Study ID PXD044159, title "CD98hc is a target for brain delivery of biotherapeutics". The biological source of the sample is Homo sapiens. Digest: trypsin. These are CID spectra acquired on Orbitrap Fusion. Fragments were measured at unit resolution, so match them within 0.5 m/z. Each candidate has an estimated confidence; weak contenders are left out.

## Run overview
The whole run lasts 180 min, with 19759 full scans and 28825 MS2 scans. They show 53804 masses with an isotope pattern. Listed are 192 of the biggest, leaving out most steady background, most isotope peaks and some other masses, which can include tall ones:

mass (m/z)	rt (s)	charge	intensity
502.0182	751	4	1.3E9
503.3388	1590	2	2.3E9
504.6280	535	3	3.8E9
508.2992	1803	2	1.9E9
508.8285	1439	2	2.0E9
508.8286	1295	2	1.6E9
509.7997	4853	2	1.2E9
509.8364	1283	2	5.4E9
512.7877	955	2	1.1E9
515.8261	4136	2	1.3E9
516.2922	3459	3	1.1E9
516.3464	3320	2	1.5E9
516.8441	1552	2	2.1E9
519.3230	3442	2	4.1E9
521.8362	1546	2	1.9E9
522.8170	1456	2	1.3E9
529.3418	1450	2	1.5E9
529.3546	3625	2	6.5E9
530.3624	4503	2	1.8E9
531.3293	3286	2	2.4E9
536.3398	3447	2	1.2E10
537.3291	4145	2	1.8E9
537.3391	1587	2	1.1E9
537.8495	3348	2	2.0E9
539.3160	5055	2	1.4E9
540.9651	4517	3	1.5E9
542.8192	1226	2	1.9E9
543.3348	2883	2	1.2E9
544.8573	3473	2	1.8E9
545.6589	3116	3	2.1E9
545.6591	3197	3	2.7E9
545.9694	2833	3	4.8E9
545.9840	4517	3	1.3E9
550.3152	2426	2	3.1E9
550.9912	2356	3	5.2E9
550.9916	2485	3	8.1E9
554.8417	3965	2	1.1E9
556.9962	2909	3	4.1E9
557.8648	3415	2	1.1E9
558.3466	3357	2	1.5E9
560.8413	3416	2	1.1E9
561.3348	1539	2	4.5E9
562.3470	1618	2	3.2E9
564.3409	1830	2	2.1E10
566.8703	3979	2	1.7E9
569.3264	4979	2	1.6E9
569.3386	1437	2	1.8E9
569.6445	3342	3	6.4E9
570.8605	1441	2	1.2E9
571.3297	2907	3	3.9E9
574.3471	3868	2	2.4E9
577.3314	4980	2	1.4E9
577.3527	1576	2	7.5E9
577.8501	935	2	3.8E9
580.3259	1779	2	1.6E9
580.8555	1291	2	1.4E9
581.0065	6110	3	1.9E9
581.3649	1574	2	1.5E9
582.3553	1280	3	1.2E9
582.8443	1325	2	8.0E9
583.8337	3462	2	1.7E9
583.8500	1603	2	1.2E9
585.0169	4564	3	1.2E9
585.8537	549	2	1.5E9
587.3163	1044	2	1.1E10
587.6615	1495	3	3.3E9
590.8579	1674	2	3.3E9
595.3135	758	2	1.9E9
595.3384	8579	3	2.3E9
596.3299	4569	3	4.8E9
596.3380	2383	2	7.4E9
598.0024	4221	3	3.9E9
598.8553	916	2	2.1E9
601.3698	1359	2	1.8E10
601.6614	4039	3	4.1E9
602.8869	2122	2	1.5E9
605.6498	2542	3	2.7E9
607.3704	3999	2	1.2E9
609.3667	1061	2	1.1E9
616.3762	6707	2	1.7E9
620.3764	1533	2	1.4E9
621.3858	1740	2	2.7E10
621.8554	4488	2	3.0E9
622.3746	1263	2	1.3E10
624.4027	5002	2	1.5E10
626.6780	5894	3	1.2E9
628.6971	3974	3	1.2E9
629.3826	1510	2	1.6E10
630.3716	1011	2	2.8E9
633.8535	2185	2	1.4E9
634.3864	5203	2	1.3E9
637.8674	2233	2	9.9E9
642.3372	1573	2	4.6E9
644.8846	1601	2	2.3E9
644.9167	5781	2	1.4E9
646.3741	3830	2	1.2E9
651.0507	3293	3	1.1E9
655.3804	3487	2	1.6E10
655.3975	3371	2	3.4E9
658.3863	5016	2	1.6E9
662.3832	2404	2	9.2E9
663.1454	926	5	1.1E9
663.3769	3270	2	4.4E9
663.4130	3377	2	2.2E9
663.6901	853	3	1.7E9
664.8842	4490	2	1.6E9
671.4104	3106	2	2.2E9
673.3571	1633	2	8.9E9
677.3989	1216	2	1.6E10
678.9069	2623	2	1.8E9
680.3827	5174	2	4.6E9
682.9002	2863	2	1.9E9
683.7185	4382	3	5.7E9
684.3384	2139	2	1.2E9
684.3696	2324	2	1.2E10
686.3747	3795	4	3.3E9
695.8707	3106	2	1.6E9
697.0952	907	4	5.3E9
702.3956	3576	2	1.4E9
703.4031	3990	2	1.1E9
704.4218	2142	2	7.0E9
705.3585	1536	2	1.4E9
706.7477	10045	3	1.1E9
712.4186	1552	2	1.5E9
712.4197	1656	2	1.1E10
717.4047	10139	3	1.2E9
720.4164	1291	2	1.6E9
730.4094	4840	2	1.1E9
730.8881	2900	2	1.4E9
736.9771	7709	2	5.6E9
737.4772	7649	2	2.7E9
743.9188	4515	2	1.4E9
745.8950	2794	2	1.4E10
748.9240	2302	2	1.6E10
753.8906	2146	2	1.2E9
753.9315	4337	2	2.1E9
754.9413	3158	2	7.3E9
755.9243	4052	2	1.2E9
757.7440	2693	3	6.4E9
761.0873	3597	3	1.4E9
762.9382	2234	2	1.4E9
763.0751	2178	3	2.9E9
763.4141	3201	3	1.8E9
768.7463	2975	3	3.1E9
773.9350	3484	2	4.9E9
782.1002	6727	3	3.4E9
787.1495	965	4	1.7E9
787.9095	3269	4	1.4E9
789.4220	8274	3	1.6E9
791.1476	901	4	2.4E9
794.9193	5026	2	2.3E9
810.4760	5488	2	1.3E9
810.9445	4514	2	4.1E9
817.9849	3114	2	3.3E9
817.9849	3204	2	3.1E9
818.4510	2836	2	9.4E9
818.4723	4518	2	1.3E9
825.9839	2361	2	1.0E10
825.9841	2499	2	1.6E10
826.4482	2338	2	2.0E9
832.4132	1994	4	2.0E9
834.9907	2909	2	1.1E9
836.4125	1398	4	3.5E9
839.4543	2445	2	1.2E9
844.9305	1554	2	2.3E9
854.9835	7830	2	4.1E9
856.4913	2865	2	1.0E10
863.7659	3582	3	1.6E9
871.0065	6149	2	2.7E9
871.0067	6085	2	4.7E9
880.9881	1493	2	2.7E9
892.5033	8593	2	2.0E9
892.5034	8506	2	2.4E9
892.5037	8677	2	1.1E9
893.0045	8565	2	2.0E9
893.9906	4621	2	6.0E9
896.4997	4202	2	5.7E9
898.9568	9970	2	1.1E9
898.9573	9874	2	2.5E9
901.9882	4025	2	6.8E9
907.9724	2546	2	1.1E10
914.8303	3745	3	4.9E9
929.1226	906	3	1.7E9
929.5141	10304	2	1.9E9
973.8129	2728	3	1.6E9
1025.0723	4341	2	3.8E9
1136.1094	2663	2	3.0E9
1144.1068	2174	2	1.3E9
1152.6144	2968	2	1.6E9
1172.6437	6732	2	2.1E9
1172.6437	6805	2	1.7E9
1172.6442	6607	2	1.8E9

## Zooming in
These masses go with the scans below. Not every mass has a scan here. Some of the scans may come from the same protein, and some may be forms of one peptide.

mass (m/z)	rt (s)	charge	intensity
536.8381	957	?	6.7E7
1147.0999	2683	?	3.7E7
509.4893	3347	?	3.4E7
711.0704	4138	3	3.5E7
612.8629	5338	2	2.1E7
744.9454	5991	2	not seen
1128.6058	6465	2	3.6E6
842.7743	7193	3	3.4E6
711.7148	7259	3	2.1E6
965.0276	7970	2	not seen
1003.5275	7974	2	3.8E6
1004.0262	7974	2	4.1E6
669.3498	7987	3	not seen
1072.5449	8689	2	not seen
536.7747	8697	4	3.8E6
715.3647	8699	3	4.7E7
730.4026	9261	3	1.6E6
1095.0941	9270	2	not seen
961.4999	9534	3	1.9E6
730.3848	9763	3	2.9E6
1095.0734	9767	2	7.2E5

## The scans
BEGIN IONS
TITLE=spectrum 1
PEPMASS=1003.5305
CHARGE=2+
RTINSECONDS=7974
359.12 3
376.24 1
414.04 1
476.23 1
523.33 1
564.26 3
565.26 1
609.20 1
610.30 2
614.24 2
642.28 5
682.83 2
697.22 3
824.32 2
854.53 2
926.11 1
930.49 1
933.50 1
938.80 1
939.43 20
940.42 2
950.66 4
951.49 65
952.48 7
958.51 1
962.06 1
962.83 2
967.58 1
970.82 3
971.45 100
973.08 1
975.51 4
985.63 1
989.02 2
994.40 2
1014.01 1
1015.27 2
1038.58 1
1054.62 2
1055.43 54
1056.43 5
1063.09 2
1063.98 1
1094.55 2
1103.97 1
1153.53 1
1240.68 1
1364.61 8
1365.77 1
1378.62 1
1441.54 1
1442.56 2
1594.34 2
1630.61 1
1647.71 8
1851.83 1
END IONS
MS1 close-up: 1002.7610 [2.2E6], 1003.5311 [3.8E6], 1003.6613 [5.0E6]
Peptide matches:
1. (tmt)-EPWPNSDPPFSFK(tmt) (confidence 0.99)
Source protein: Integrin beta-4 (ITGB4, P16144)
Fragment assignments:
  359.12 b(1)
  376.24 y(1)
  610.30 y(3)
  642.28 b(3)
  824.32 y(12)++
  951.49 y(6)
  952.48 y(6) isotope
  1055.43 b(7)
  1056.43 b(7) isotope
  1364.61 y(10)
  1365.77 y(10) isotope
  1378.62 b(10)-H2O
  1647.71 y(12)

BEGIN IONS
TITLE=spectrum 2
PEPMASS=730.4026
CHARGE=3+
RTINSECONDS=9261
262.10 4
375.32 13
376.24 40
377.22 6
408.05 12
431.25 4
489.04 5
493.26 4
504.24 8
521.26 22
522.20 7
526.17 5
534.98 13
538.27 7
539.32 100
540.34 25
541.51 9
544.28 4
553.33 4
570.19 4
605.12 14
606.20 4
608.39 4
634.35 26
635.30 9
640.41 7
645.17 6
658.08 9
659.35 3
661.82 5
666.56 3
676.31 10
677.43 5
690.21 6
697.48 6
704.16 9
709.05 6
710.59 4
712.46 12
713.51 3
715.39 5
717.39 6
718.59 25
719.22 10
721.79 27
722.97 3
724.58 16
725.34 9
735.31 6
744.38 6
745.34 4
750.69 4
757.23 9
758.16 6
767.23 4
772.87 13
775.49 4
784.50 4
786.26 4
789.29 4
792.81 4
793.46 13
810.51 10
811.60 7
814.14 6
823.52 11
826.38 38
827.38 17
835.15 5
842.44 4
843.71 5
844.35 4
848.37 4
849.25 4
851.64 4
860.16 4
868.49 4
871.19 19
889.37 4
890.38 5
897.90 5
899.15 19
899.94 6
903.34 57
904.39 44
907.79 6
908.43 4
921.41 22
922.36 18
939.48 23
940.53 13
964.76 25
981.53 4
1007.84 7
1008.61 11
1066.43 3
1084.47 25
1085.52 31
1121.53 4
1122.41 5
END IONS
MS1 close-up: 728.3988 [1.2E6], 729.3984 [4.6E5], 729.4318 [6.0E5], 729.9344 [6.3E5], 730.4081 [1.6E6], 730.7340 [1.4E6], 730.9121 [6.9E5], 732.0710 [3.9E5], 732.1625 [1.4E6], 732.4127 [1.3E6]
Peptide matches:
1. (tmt)-VLVVGLGNSGC(cam)DIATELSR (confidence 0.90)
Source protein: Flavin-containing monooxygenase 3 (FMO3, P31513)
Fragment assignments:
  262.10 y(2)
  375.32 y(3)
  504.24 y(4)
  534.98 b(9)++
  605.12 y(5) or y(11)++
  634.35 b(11)-H2O++
  640.41 b(4)
  661.82 y(12)++
  676.31 y(6)
  677.43 y(6) isotope
  697.48 b(5)
  724.58 parent-H2O+++
  757.23 b(13)++
  775.49 y(15)++
  789.29 y(7)
  810.51 b(6)
  899.15 b(16)-H2O++
  964.76 b(17)++
  981.53 b(8)
  1121.53 y(10)

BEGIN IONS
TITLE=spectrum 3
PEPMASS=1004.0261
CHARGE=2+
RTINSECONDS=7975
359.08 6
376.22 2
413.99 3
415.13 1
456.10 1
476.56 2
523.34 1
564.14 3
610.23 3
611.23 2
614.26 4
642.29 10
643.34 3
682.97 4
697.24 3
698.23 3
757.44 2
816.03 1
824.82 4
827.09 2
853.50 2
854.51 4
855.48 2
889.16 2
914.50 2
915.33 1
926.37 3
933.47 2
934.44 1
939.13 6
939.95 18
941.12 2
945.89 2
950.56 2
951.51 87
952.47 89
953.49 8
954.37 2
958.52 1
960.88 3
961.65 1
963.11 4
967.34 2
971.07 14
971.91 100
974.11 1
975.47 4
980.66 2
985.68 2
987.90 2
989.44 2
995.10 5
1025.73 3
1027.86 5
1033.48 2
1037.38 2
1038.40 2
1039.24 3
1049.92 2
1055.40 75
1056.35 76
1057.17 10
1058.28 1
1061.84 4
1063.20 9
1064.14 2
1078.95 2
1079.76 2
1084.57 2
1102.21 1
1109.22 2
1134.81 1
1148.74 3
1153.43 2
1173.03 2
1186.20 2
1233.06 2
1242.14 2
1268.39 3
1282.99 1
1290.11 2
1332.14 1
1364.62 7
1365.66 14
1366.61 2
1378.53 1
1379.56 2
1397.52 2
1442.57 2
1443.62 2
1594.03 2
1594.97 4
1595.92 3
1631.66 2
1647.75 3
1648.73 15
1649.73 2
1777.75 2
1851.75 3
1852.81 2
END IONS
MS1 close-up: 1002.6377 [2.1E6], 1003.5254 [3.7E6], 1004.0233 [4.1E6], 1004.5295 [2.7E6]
Peptide matches:
1. (tmt)-EPWPNSDPPFSFK(tmt) selected as M+1 (confidence 0.80)
2. (tmt)-EPWPN(deam)SDPPFSFK(tmt) (confidence 0.15)
A deamidated peptide is hard to tell from a heavier isotope of the unmodified one.
Source protein: Integrin beta-4 (ITGB4, P16144)
Fragment assignments, taking the likeliest candidate:
  359.08 b(1)
  376.22 y(1)
  610.23 y(3)
  611.23 y(3) isotope
  614.26 a(3)
  642.29 b(3)
  643.34 b(3) isotope
  682.97 y(10)++
  854.51 y(5)
  855.48 y(5) isotope
  951.51 y(6)
  1037.38 b(7)-H2O
  1055.40 b(7)
  1364.62 y(10)
  1647.75 y(12)

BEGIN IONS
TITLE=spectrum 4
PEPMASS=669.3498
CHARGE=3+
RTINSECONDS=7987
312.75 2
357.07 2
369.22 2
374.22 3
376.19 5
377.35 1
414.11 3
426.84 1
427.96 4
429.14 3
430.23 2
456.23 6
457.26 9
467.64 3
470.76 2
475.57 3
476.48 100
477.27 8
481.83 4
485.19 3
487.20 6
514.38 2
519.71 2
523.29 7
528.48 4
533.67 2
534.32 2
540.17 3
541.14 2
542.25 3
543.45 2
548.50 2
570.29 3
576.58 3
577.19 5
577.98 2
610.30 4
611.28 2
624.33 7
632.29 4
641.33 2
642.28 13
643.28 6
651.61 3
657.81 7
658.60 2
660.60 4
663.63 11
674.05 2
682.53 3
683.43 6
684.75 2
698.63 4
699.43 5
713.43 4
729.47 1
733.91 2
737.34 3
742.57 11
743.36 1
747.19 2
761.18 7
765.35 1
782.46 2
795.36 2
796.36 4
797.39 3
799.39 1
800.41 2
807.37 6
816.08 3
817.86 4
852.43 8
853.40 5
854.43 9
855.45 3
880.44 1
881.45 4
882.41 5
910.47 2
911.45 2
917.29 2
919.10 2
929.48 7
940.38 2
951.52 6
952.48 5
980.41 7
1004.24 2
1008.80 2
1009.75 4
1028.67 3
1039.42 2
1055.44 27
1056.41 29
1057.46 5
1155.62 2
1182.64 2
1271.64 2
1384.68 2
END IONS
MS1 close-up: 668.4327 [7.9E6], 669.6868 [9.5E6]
The same neutral mass as scan 1, in a different charge state and at about the same time. Recurring here: scan 1's b(3), b(7), y(1), y(3) and y(6).
Peptide matches:
1. (tmt)-EPWPNSDPPFSFK(tmt) (confidence 0.99)
Source protein: Integrin beta-4 (ITGB4, P16144)
Fragment assignments:
  376.19 y(1)
  377.35 y(1) isotope
  456.23 b(2)
  470.76 b(6)++
  476.48 y(6)++
  523.29 y(2)
  610.30 y(3)
  624.33 b(3)-H2O
  642.28 b(3)
  643.28 b(3) isotope
  663.63 parent-H2O+++
  742.57 b(11)++
  854.43 y(5)
  855.45 y(5) isotope
  940.38 b(6)
  951.52 y(6)
  1055.44 b(7)

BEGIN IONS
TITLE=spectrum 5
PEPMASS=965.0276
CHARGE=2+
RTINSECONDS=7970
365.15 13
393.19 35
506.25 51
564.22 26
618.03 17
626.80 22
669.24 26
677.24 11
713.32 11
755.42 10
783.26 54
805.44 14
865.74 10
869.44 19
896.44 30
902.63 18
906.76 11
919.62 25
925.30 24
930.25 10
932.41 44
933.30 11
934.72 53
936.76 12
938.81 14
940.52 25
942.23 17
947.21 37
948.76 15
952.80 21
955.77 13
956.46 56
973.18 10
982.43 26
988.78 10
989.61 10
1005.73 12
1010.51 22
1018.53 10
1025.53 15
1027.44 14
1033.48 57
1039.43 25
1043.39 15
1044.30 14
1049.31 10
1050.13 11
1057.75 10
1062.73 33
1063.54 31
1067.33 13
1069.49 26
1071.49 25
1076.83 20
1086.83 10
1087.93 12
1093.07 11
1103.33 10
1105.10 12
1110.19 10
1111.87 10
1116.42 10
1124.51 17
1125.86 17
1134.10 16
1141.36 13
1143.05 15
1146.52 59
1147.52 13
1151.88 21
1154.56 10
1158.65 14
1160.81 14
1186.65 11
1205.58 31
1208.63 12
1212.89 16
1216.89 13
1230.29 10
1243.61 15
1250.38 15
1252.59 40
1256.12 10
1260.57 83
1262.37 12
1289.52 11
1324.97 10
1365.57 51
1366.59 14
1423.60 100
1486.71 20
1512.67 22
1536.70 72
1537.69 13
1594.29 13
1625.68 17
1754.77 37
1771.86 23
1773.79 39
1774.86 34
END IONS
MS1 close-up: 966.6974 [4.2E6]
Peptide matches:
1. (tmt)-YLYNLNNQIFIER (confidence 0.99)
Source protein: WASH complex subunit 4 (WASHC4, Q2M389)
Fragment assignments:
  365.15 a(1)
  393.19 b(1)
  506.25 b(2)
  564.22 y(4)
  669.24 b(3)
  677.24 y(5)
  755.42 a(4)
  783.26 b(4)
  805.44 y(6)
  896.44 b(5)
  955.77 parent-H2O++
  982.43 a(6)
  1010.51 b(6)
  1033.48 y(8)
  1124.51 b(7)
  1146.52 y(9)
  1147.52 y(9) isotope
  1252.59 b(8)
  1260.57 y(10)
  1365.57 b(9)
  1366.59 b(9) isotope
  1423.60 y(11)
  1512.67 b(10)
  1536.70 y(12)
  1537.69 y(12) isotope
  1625.68 b(11)
  1754.77 b(12)

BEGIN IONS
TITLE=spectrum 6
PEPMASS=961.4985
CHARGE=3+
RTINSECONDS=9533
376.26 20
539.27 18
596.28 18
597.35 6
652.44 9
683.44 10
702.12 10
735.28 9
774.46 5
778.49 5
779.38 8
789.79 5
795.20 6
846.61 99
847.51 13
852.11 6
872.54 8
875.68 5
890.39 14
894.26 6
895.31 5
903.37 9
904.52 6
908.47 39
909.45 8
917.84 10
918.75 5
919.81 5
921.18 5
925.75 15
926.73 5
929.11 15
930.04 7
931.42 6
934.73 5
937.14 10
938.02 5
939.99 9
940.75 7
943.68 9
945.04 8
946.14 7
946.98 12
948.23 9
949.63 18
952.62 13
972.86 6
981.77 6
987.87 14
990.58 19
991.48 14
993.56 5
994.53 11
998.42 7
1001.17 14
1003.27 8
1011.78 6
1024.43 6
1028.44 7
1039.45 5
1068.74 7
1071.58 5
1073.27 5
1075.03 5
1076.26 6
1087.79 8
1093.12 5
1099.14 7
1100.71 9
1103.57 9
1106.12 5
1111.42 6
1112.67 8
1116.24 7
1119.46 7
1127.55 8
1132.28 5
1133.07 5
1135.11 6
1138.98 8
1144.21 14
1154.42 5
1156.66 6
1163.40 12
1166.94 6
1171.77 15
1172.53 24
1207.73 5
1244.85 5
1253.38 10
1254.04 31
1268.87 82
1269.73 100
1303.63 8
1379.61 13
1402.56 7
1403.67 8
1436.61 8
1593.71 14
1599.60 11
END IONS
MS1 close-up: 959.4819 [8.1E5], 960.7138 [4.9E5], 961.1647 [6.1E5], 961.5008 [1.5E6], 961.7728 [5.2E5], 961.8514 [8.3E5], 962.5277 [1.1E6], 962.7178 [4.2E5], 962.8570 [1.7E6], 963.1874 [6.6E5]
Peptide matches:
1. (tmt)-VSEYSLPSDATGPFVLSGYSGYK(tmt) (confidence 0.99)
Source protein: WD repeat-containing protein 91 (WDR91, A4D1P6)
Fragment assignments:
  376.26 y(1)
  539.27 y(2)
  596.28 y(3)
  597.35 y(3) isotope
  683.44 y(4)
  846.61 y(5)
  847.51 y(5) isotope
  890.39 b(15)++ or b(6)-H2O
  903.37 y(6)
  904.52 y(6) isotope
  908.47 b(6)
  909.45 b(6) isotope
  946.98 b(16)++
  987.87 y(17)++
  990.58 y(7) or b(17)++
  1100.71 b(19)++
  1103.57 y(8)
  1144.21 b(20)++
  1172.53 b(21)++
  1207.73 b(9)
  1254.04 b(22)++
  1268.87 y(22)-H2O++
  1379.61 b(11)
  1436.61 b(12)

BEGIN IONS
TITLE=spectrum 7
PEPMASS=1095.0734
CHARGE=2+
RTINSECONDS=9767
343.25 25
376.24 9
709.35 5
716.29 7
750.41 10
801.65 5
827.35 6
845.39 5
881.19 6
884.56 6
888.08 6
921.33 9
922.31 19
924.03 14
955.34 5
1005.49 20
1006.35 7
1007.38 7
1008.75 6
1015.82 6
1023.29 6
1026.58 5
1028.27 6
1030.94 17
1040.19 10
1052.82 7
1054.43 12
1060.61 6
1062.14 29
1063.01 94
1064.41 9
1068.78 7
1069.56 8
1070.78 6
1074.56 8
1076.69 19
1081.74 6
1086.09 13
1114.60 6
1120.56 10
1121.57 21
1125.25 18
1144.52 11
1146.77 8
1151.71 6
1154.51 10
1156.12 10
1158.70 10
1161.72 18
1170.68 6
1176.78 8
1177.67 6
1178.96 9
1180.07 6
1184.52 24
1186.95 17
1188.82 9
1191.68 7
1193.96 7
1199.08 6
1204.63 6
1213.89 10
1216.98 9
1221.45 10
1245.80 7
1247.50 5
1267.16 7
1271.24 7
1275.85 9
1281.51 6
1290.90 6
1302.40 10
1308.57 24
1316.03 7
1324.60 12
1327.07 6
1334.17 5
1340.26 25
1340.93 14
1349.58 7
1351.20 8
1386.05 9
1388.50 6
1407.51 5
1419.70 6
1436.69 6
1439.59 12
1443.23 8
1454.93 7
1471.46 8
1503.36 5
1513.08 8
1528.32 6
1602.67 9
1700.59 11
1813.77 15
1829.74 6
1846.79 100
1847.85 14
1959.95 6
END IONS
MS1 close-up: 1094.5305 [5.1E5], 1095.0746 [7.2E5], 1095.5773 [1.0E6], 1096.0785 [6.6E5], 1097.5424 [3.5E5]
Peptide matches:
1. (tmt)-IPFYMSTDC(cam)ENLLK(tmt) (confidence 0.99)
Source protein: MAP/microtubule affinity-regulating kinase 3 (MARK3, P27448) (or a close relative)
Fragment assignments:
  343.25 b(1)
  376.24 y(1)
  716.29 y(4)
  750.41 b(4)
  827.35 y(5)-H2O
  845.39 y(5)
  924.03 y(13)++
  1005.49 y(6)
  1006.35 y(6) isotope
  1069.56 b(7)
  1086.09 parent-H2O++
  1120.56 y(7)
  1184.52 b(8)
  1221.45 y(8)
  1308.57 y(9)
  1439.59 y(10)
  1602.67 y(11)
  1700.59 b(12)
  1813.77 b(13)
  1829.74 y(13)-NH3
  1846.79 y(13)
  1847.85 y(13) isotope

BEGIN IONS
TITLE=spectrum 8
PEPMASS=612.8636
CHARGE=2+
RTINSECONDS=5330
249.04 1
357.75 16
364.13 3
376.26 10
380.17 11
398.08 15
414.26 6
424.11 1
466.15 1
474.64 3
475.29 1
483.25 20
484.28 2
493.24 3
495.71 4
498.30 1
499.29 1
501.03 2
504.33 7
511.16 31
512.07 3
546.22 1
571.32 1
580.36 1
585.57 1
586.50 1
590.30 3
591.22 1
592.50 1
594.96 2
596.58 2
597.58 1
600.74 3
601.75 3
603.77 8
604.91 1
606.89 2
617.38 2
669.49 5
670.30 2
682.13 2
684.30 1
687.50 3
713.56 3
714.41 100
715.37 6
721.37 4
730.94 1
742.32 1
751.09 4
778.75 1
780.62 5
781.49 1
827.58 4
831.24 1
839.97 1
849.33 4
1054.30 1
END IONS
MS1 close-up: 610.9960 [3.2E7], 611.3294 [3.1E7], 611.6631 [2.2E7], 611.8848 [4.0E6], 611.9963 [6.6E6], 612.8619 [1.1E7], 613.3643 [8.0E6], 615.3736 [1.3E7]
Peptide matches:
1. FSYLPIQK(tmt) (confidence 0.99)
Source protein: Integrin alpha-6 (ITGA6, P23229)
Fragment assignments:
  357.75 y(4)++
  376.26 y(1)
  380.17 b(3)-H2O
  398.08 b(3)
  414.26 y(5)++
  483.25 a(4)
  493.24 b(4)-H2O
  495.71 y(6)++
  504.33 y(2)
  511.16 b(4)
  512.07 b(4) isotope
  590.30 b(5)-H2O
  603.77 parent-H2O++
  617.38 y(3)
  714.41 y(4)
  715.37 y(4) isotope
  721.37 b(6)
  827.58 y(5)
  849.33 b(7)

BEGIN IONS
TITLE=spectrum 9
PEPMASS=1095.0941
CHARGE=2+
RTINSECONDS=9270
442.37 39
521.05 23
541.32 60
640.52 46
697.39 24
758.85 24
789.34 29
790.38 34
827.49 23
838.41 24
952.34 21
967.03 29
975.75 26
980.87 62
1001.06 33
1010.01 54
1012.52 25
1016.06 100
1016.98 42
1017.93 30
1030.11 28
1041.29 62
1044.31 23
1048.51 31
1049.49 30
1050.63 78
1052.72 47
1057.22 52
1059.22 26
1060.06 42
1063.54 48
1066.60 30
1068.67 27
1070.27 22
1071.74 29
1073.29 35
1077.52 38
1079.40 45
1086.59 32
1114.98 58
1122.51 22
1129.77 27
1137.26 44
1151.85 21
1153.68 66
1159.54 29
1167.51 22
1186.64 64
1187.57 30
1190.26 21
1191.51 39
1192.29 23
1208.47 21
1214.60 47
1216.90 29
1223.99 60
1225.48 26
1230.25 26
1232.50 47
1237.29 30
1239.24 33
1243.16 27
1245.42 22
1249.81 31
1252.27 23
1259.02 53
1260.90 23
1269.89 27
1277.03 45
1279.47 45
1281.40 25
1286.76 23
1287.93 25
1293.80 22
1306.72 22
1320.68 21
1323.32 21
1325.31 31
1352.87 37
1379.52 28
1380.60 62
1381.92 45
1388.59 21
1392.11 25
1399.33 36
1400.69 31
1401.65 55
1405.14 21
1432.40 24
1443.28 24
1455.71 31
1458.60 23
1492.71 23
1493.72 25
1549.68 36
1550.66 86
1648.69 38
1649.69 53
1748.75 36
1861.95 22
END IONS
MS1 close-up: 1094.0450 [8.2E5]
The same neutral mass as scan 2, in a different charge state and at about the same time. Shared peaks include scan 2's b(4), b(5) and y(7).
Peptide matches:
1. (tmt)-VLVVGLGNSGC(cam)DIATELSR (confidence 0.90)
Source protein: Flavin-containing monooxygenase 3 (FMO3, P31513)
Fragment assignments:
  442.37 b(2)
  541.32 b(3)
  640.52 b(4)
  697.39 b(5)
  789.34 y(7)
  1068.67 b(9)
  1208.47 y(11)
  1379.52 y(13)
  1400.69 b(12)
  1492.71 y(14)
  1493.72 y(14) isotope
  1549.68 y(15)
  1648.69 y(16)

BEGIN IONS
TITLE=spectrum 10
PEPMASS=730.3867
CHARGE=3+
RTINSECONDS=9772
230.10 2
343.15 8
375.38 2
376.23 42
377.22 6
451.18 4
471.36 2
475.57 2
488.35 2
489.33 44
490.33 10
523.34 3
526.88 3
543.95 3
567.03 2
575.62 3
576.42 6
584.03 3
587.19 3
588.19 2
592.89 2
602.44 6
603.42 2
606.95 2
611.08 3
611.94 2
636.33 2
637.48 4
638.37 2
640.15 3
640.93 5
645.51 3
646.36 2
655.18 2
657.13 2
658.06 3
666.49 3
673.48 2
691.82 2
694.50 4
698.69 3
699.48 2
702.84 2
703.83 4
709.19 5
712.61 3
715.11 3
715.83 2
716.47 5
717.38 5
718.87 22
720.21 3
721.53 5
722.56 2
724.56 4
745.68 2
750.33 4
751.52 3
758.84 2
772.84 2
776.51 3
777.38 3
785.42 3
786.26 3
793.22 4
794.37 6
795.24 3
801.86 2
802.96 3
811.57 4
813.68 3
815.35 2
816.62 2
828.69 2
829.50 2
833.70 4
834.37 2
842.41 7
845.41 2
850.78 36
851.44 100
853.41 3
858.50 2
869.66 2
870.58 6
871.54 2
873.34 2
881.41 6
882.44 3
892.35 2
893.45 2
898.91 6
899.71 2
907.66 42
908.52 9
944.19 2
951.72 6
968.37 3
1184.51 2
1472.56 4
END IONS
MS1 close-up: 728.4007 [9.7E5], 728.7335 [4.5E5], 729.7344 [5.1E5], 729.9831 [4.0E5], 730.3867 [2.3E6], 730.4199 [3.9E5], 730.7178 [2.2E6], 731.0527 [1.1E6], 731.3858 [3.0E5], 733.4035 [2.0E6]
The same neutral mass as scan 7, at another charge and at about the same time. Recurring here: scan 7's b(1), b(4), b(8), y(1), y(4) and y(5).
Peptide matches:
1. (tmt)-IPFYMSTDC(cam)ENLLK(tmt) (confidence 0.99)
Source protein: MAP/microtubule affinity-regulating kinase 3 (MARK3, P27448) (or a close relative)
Fragment assignments:
  343.15 b(1)
  376.23 y(1)
  377.22 y(1) isotope
  489.33 y(2)
  490.33 y(2) isotope
  602.44 y(3)
  603.42 y(3) isotope
  716.47 y(4)
  750.33 b(4)
  794.37 b(11)++
  845.41 y(5)
  850.78 b(12)++
  881.41 b(5)
  882.44 b(5) isotope
  907.66 b(13)++
  1184.51 b(8)

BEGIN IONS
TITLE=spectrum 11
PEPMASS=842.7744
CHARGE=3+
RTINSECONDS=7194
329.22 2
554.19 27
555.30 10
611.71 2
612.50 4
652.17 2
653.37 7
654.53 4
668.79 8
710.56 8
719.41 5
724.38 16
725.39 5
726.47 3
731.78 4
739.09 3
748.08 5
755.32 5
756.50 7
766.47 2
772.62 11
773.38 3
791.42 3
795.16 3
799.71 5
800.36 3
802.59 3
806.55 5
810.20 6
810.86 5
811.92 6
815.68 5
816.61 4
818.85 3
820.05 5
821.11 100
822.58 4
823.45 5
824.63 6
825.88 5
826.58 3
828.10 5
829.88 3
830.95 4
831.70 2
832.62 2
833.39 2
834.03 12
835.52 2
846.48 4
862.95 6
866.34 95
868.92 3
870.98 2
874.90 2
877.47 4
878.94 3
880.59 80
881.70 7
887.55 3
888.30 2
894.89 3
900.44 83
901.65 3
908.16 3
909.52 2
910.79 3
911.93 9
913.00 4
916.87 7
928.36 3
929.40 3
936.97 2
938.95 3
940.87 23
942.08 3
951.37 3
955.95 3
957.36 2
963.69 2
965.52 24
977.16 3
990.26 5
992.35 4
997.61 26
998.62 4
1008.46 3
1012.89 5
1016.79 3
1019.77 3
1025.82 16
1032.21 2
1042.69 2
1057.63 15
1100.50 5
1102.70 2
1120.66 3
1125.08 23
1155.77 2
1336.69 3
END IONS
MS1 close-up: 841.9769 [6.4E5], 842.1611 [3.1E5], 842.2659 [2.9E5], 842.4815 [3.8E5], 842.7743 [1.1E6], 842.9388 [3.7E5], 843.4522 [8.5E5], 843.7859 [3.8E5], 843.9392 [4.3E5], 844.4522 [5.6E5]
Peptide matches: not identified

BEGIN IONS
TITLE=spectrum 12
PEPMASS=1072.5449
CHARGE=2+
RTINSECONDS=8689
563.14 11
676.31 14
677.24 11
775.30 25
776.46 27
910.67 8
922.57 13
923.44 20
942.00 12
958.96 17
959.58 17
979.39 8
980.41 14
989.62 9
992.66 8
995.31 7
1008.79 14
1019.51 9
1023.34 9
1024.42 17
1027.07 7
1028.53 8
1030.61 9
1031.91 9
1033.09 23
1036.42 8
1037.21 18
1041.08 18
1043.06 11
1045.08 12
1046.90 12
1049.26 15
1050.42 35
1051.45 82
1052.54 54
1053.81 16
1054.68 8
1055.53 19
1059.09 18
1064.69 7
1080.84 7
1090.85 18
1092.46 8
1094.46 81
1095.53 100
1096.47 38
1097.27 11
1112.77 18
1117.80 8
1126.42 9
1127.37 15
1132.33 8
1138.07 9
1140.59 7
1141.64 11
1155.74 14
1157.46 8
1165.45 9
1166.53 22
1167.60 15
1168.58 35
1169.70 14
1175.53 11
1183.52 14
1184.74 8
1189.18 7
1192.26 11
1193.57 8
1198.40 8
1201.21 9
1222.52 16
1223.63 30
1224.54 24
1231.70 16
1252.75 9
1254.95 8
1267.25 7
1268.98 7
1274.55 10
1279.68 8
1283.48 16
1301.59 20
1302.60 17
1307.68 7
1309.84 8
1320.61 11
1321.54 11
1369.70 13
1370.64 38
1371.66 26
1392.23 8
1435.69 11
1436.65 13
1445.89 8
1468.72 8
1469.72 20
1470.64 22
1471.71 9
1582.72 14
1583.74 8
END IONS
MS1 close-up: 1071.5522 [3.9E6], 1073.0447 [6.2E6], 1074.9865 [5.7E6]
Peptide matches:
1. DFHYIVFGAPGTYNWK(tmt) (confidence 0.85)
Source protein: Integrin alpha-6 (ITGA6, P23229)
Fragment assignments:
  563.14 b(4)
  676.31 y(3) or b(5)
  775.30 b(6)
  922.57 b(7) or y(5)-H2O
  923.44 y(5)-NH3
  980.41 y(6)-NH3
  1050.42 b(9)
  1094.46 y(7)
  1165.45 y(8)
  1222.52 y(9)
  1369.70 y(10)
  1582.72 b(14)
  1583.74 b(14) isotope

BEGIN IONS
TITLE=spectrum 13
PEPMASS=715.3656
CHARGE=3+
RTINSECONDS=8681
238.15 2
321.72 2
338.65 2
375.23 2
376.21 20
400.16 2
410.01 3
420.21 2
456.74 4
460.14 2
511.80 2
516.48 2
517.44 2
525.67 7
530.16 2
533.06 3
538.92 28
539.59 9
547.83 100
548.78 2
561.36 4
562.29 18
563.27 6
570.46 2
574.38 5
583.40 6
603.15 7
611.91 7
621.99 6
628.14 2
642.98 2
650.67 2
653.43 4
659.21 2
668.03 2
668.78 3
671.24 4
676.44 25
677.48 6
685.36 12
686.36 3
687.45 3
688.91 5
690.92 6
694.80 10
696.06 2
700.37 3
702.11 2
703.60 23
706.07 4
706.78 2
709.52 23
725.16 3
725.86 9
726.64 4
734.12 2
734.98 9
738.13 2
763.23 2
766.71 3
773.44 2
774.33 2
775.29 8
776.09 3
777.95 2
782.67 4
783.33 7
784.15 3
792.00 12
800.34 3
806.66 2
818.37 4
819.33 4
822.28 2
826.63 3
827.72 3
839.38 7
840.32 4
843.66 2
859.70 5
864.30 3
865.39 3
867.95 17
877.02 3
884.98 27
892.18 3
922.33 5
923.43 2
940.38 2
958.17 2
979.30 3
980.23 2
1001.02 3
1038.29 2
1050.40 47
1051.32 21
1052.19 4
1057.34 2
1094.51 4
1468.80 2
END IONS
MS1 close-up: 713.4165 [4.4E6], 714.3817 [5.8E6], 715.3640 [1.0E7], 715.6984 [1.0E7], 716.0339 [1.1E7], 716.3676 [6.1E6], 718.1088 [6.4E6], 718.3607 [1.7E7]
Same neutral mass as scan 12, in a different charge state and at about the same time. Shared peaks include that scan's b(6), b(9) and y(7).
Peptide matches:
1. DFHYIVFGAPGTYNWK(tmt) (confidence 0.99)
Source protein: Integrin alpha-6 (ITGA6, P23229)
Fragment assignments:
  376.21 y(1)
  400.16 b(3)
  525.67 b(9)++
  538.92 y(7)-H2O++
  547.83 y(7)++
  562.29 y(2)
  583.40 y(8)++
  611.91 y(9)++
  653.43 b(12)++
  676.44 y(3) or y(10)-H2O++
  685.36 y(10)++
  709.52 parent-H2O+++
  725.86 b(13)-H2O++ or y(11)-H2O++
  734.98 y(11)++ or b(13)++
  775.29 b(6)
  792.00 b(14)++
  839.38 y(4)
  840.32 y(4) isotope
  884.98 b(15)++
  922.33 b(7)
  923.43 b(7) isotope
  1050.40 b(9)
  1051.32 b(9) isotope
  1094.51 y(7)
  1468.80 y(11)

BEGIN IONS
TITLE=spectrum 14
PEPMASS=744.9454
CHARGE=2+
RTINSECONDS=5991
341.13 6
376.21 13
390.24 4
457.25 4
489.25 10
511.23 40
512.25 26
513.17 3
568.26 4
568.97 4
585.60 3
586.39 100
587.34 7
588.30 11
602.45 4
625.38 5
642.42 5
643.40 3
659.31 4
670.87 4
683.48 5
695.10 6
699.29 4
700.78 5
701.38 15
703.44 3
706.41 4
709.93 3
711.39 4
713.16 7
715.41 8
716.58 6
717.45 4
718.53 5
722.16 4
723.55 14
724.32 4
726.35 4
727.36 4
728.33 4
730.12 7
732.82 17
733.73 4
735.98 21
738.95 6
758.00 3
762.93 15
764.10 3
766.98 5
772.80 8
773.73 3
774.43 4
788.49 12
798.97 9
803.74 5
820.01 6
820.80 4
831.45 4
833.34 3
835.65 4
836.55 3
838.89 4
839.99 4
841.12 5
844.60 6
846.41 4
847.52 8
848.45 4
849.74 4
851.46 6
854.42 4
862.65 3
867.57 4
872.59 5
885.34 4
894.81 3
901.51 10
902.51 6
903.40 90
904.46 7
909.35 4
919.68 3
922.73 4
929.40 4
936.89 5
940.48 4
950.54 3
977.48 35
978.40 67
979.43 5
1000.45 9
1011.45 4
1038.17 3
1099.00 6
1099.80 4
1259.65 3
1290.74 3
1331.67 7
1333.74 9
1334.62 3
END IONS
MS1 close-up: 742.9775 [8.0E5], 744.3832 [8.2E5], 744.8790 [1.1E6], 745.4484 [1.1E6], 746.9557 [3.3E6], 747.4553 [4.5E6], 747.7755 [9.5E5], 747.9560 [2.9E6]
Peptide matches:
1. (tmt)-C(cam)VVLSDPLK(tmt) (confidence 0.99)
Source protein: Trafficking protein particle complex subunit 10 (TRAPPC10, P48553)
Fragment assignments:
  376.21 y(1)
  390.24 b(1)
  489.25 b(2) or y(2)
  586.39 y(3)
  587.34 y(3) isotope
  588.30 b(3)
  701.38 y(4) or b(4)
  735.98 parent-H2O++
  788.49 y(5) or b(5)
  885.34 b(6)-H2O
  901.51 y(6)
  902.51 y(6) isotope
  903.40 b(6)
  904.46 b(6) isotope
  1000.45 b(7)

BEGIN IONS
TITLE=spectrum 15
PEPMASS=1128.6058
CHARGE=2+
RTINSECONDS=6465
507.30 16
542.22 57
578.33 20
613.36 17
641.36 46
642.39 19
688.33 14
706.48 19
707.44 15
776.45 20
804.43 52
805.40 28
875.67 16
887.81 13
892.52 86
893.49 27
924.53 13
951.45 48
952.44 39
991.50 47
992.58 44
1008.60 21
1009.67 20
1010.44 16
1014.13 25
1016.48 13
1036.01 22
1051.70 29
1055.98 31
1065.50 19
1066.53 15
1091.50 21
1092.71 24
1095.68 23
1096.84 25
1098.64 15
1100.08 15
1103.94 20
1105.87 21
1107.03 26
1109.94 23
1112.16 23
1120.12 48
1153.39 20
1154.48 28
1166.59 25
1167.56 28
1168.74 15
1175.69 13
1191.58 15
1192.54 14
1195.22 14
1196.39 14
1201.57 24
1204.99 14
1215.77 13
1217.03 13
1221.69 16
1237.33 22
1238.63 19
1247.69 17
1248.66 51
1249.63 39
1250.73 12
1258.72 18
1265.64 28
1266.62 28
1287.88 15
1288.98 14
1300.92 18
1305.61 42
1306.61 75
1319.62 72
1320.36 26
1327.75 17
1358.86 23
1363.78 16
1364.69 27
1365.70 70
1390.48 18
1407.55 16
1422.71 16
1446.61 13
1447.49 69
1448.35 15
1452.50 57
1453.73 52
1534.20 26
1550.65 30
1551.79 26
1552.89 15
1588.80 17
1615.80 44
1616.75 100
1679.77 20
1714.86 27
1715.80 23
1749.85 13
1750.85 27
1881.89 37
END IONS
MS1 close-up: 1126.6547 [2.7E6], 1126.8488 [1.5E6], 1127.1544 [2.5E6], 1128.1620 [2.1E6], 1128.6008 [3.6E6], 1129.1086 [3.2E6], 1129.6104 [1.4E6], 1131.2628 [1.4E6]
Peptide matches:
1. (tmt)-PSQVYFGGTVVGEQAMK(tmt) (confidence 0.99)
Source protein: Integrin alpha-6 (ITGA6, P23229)
Fragment assignments:
  507.30 y(2)
  542.22 b(3)
  578.33 y(3)
  613.36 a(4)
  641.36 b(4)
  642.39 b(4) isotope
  688.33 y(4)-H2O
  706.48 y(4)
  776.45 a(5)
  804.43 b(5)
  805.40 b(5) isotope
  892.52 y(6)
  893.49 y(6) isotope
  951.45 b(6)
  991.50 y(7)
  1008.60 b(7)
  1065.50 b(8)
  1066.53 b(8) isotope
  1166.59 b(9)
  1191.58 y(9)
  1192.54 y(9) isotope
  1247.69 b(10)-H2O
  1248.66 y(10)
  1249.63 y(10) isotope
  1265.64 b(10)
  1266.62 b(10) isotope
  1305.61 y(11)
  1364.69 b(11)
  1615.80 y(13)
  1714.86 y(14)
  1715.80 y(14) isotope
  1749.85 b(15)

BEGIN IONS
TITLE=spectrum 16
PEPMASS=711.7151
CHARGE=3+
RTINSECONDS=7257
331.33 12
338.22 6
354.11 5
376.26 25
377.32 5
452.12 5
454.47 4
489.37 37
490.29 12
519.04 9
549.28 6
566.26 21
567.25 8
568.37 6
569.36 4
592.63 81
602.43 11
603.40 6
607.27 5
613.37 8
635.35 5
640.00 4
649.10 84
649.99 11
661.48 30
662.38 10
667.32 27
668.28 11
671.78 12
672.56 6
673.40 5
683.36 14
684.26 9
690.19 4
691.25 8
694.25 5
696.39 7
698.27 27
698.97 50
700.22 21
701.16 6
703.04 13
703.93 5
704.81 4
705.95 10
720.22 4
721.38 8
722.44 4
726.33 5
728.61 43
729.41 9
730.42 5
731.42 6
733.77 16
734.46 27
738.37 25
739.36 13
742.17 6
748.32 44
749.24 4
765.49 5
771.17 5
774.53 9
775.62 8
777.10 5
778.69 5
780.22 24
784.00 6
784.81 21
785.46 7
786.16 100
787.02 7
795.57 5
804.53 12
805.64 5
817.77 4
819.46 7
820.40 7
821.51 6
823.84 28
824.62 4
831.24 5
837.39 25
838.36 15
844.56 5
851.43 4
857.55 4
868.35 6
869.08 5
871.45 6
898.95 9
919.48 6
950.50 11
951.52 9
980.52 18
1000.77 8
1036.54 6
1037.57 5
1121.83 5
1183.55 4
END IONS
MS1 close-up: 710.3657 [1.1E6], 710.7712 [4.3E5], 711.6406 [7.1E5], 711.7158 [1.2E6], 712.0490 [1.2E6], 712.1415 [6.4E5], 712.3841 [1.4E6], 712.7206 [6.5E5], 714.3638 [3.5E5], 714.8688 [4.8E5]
Peptide matches: no reliable match

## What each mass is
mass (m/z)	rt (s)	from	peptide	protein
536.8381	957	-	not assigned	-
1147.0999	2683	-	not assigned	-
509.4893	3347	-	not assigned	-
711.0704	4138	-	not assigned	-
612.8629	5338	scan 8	FSYLPIQK(tmt)	ITGA6
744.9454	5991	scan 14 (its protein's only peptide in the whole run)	(tmt)-C(cam)VVLSDPLK(tmt)	TRAPPC10 (rests on one peptide)
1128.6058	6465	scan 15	(tmt)-PSQVYFGGTVVGEQAMK(tmt)	ITGA6
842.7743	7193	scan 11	not assigned	-
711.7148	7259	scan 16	not assigned	-
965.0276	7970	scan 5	(tmt)-YLYNLNNQIFIER	WASHC4
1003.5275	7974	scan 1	(tmt)-EPWPNSDPPFSFK(tmt)	ITGB4
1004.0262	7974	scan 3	(tmt)-EPWPNSDPPFSFK(tmt) selected as M+1 (uncertain)	ITGB4
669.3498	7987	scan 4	(tmt)-EPWPNSDPPFSFK(tmt)	ITGB4
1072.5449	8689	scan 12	DFHYIVFGAPGTYNWK(tmt)	ITGA6
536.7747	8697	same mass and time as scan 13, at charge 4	DFHYIVFGAPGTYNWK(tmt)	ITGA6
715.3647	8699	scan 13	DFHYIVFGAPGTYNWK(tmt)	ITGA6
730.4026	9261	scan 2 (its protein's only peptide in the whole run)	(tmt)-VLVVGLGNSGC(cam)DIATELSR	FMO3 (rests on one peptide)
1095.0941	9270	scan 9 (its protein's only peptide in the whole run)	(tmt)-VLVVGLGNSGC(cam)DIATELSR	FMO3 (rests on one peptide)
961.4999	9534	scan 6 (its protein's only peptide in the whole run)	(tmt)-VSEYSLPSDATGPFVLSGYSGYK(tmt)	WDR91 (rests on one peptide)
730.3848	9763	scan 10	(tmt)-IPFYMSTDC(cam)ENLLK(tmt)	MARK3 (or a close relative)
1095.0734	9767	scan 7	(tmt)-IPFYMSTDC(cam)ENLLK(tmt)	MARK3 (or a close relative)

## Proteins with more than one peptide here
- Scans 8, 12, 13 and 15: 3 peptides of Integrin alpha-6 (ITGA6, P23229). These scans cover residues 199-214, 691-698 and 844-860 of its 1130 residues.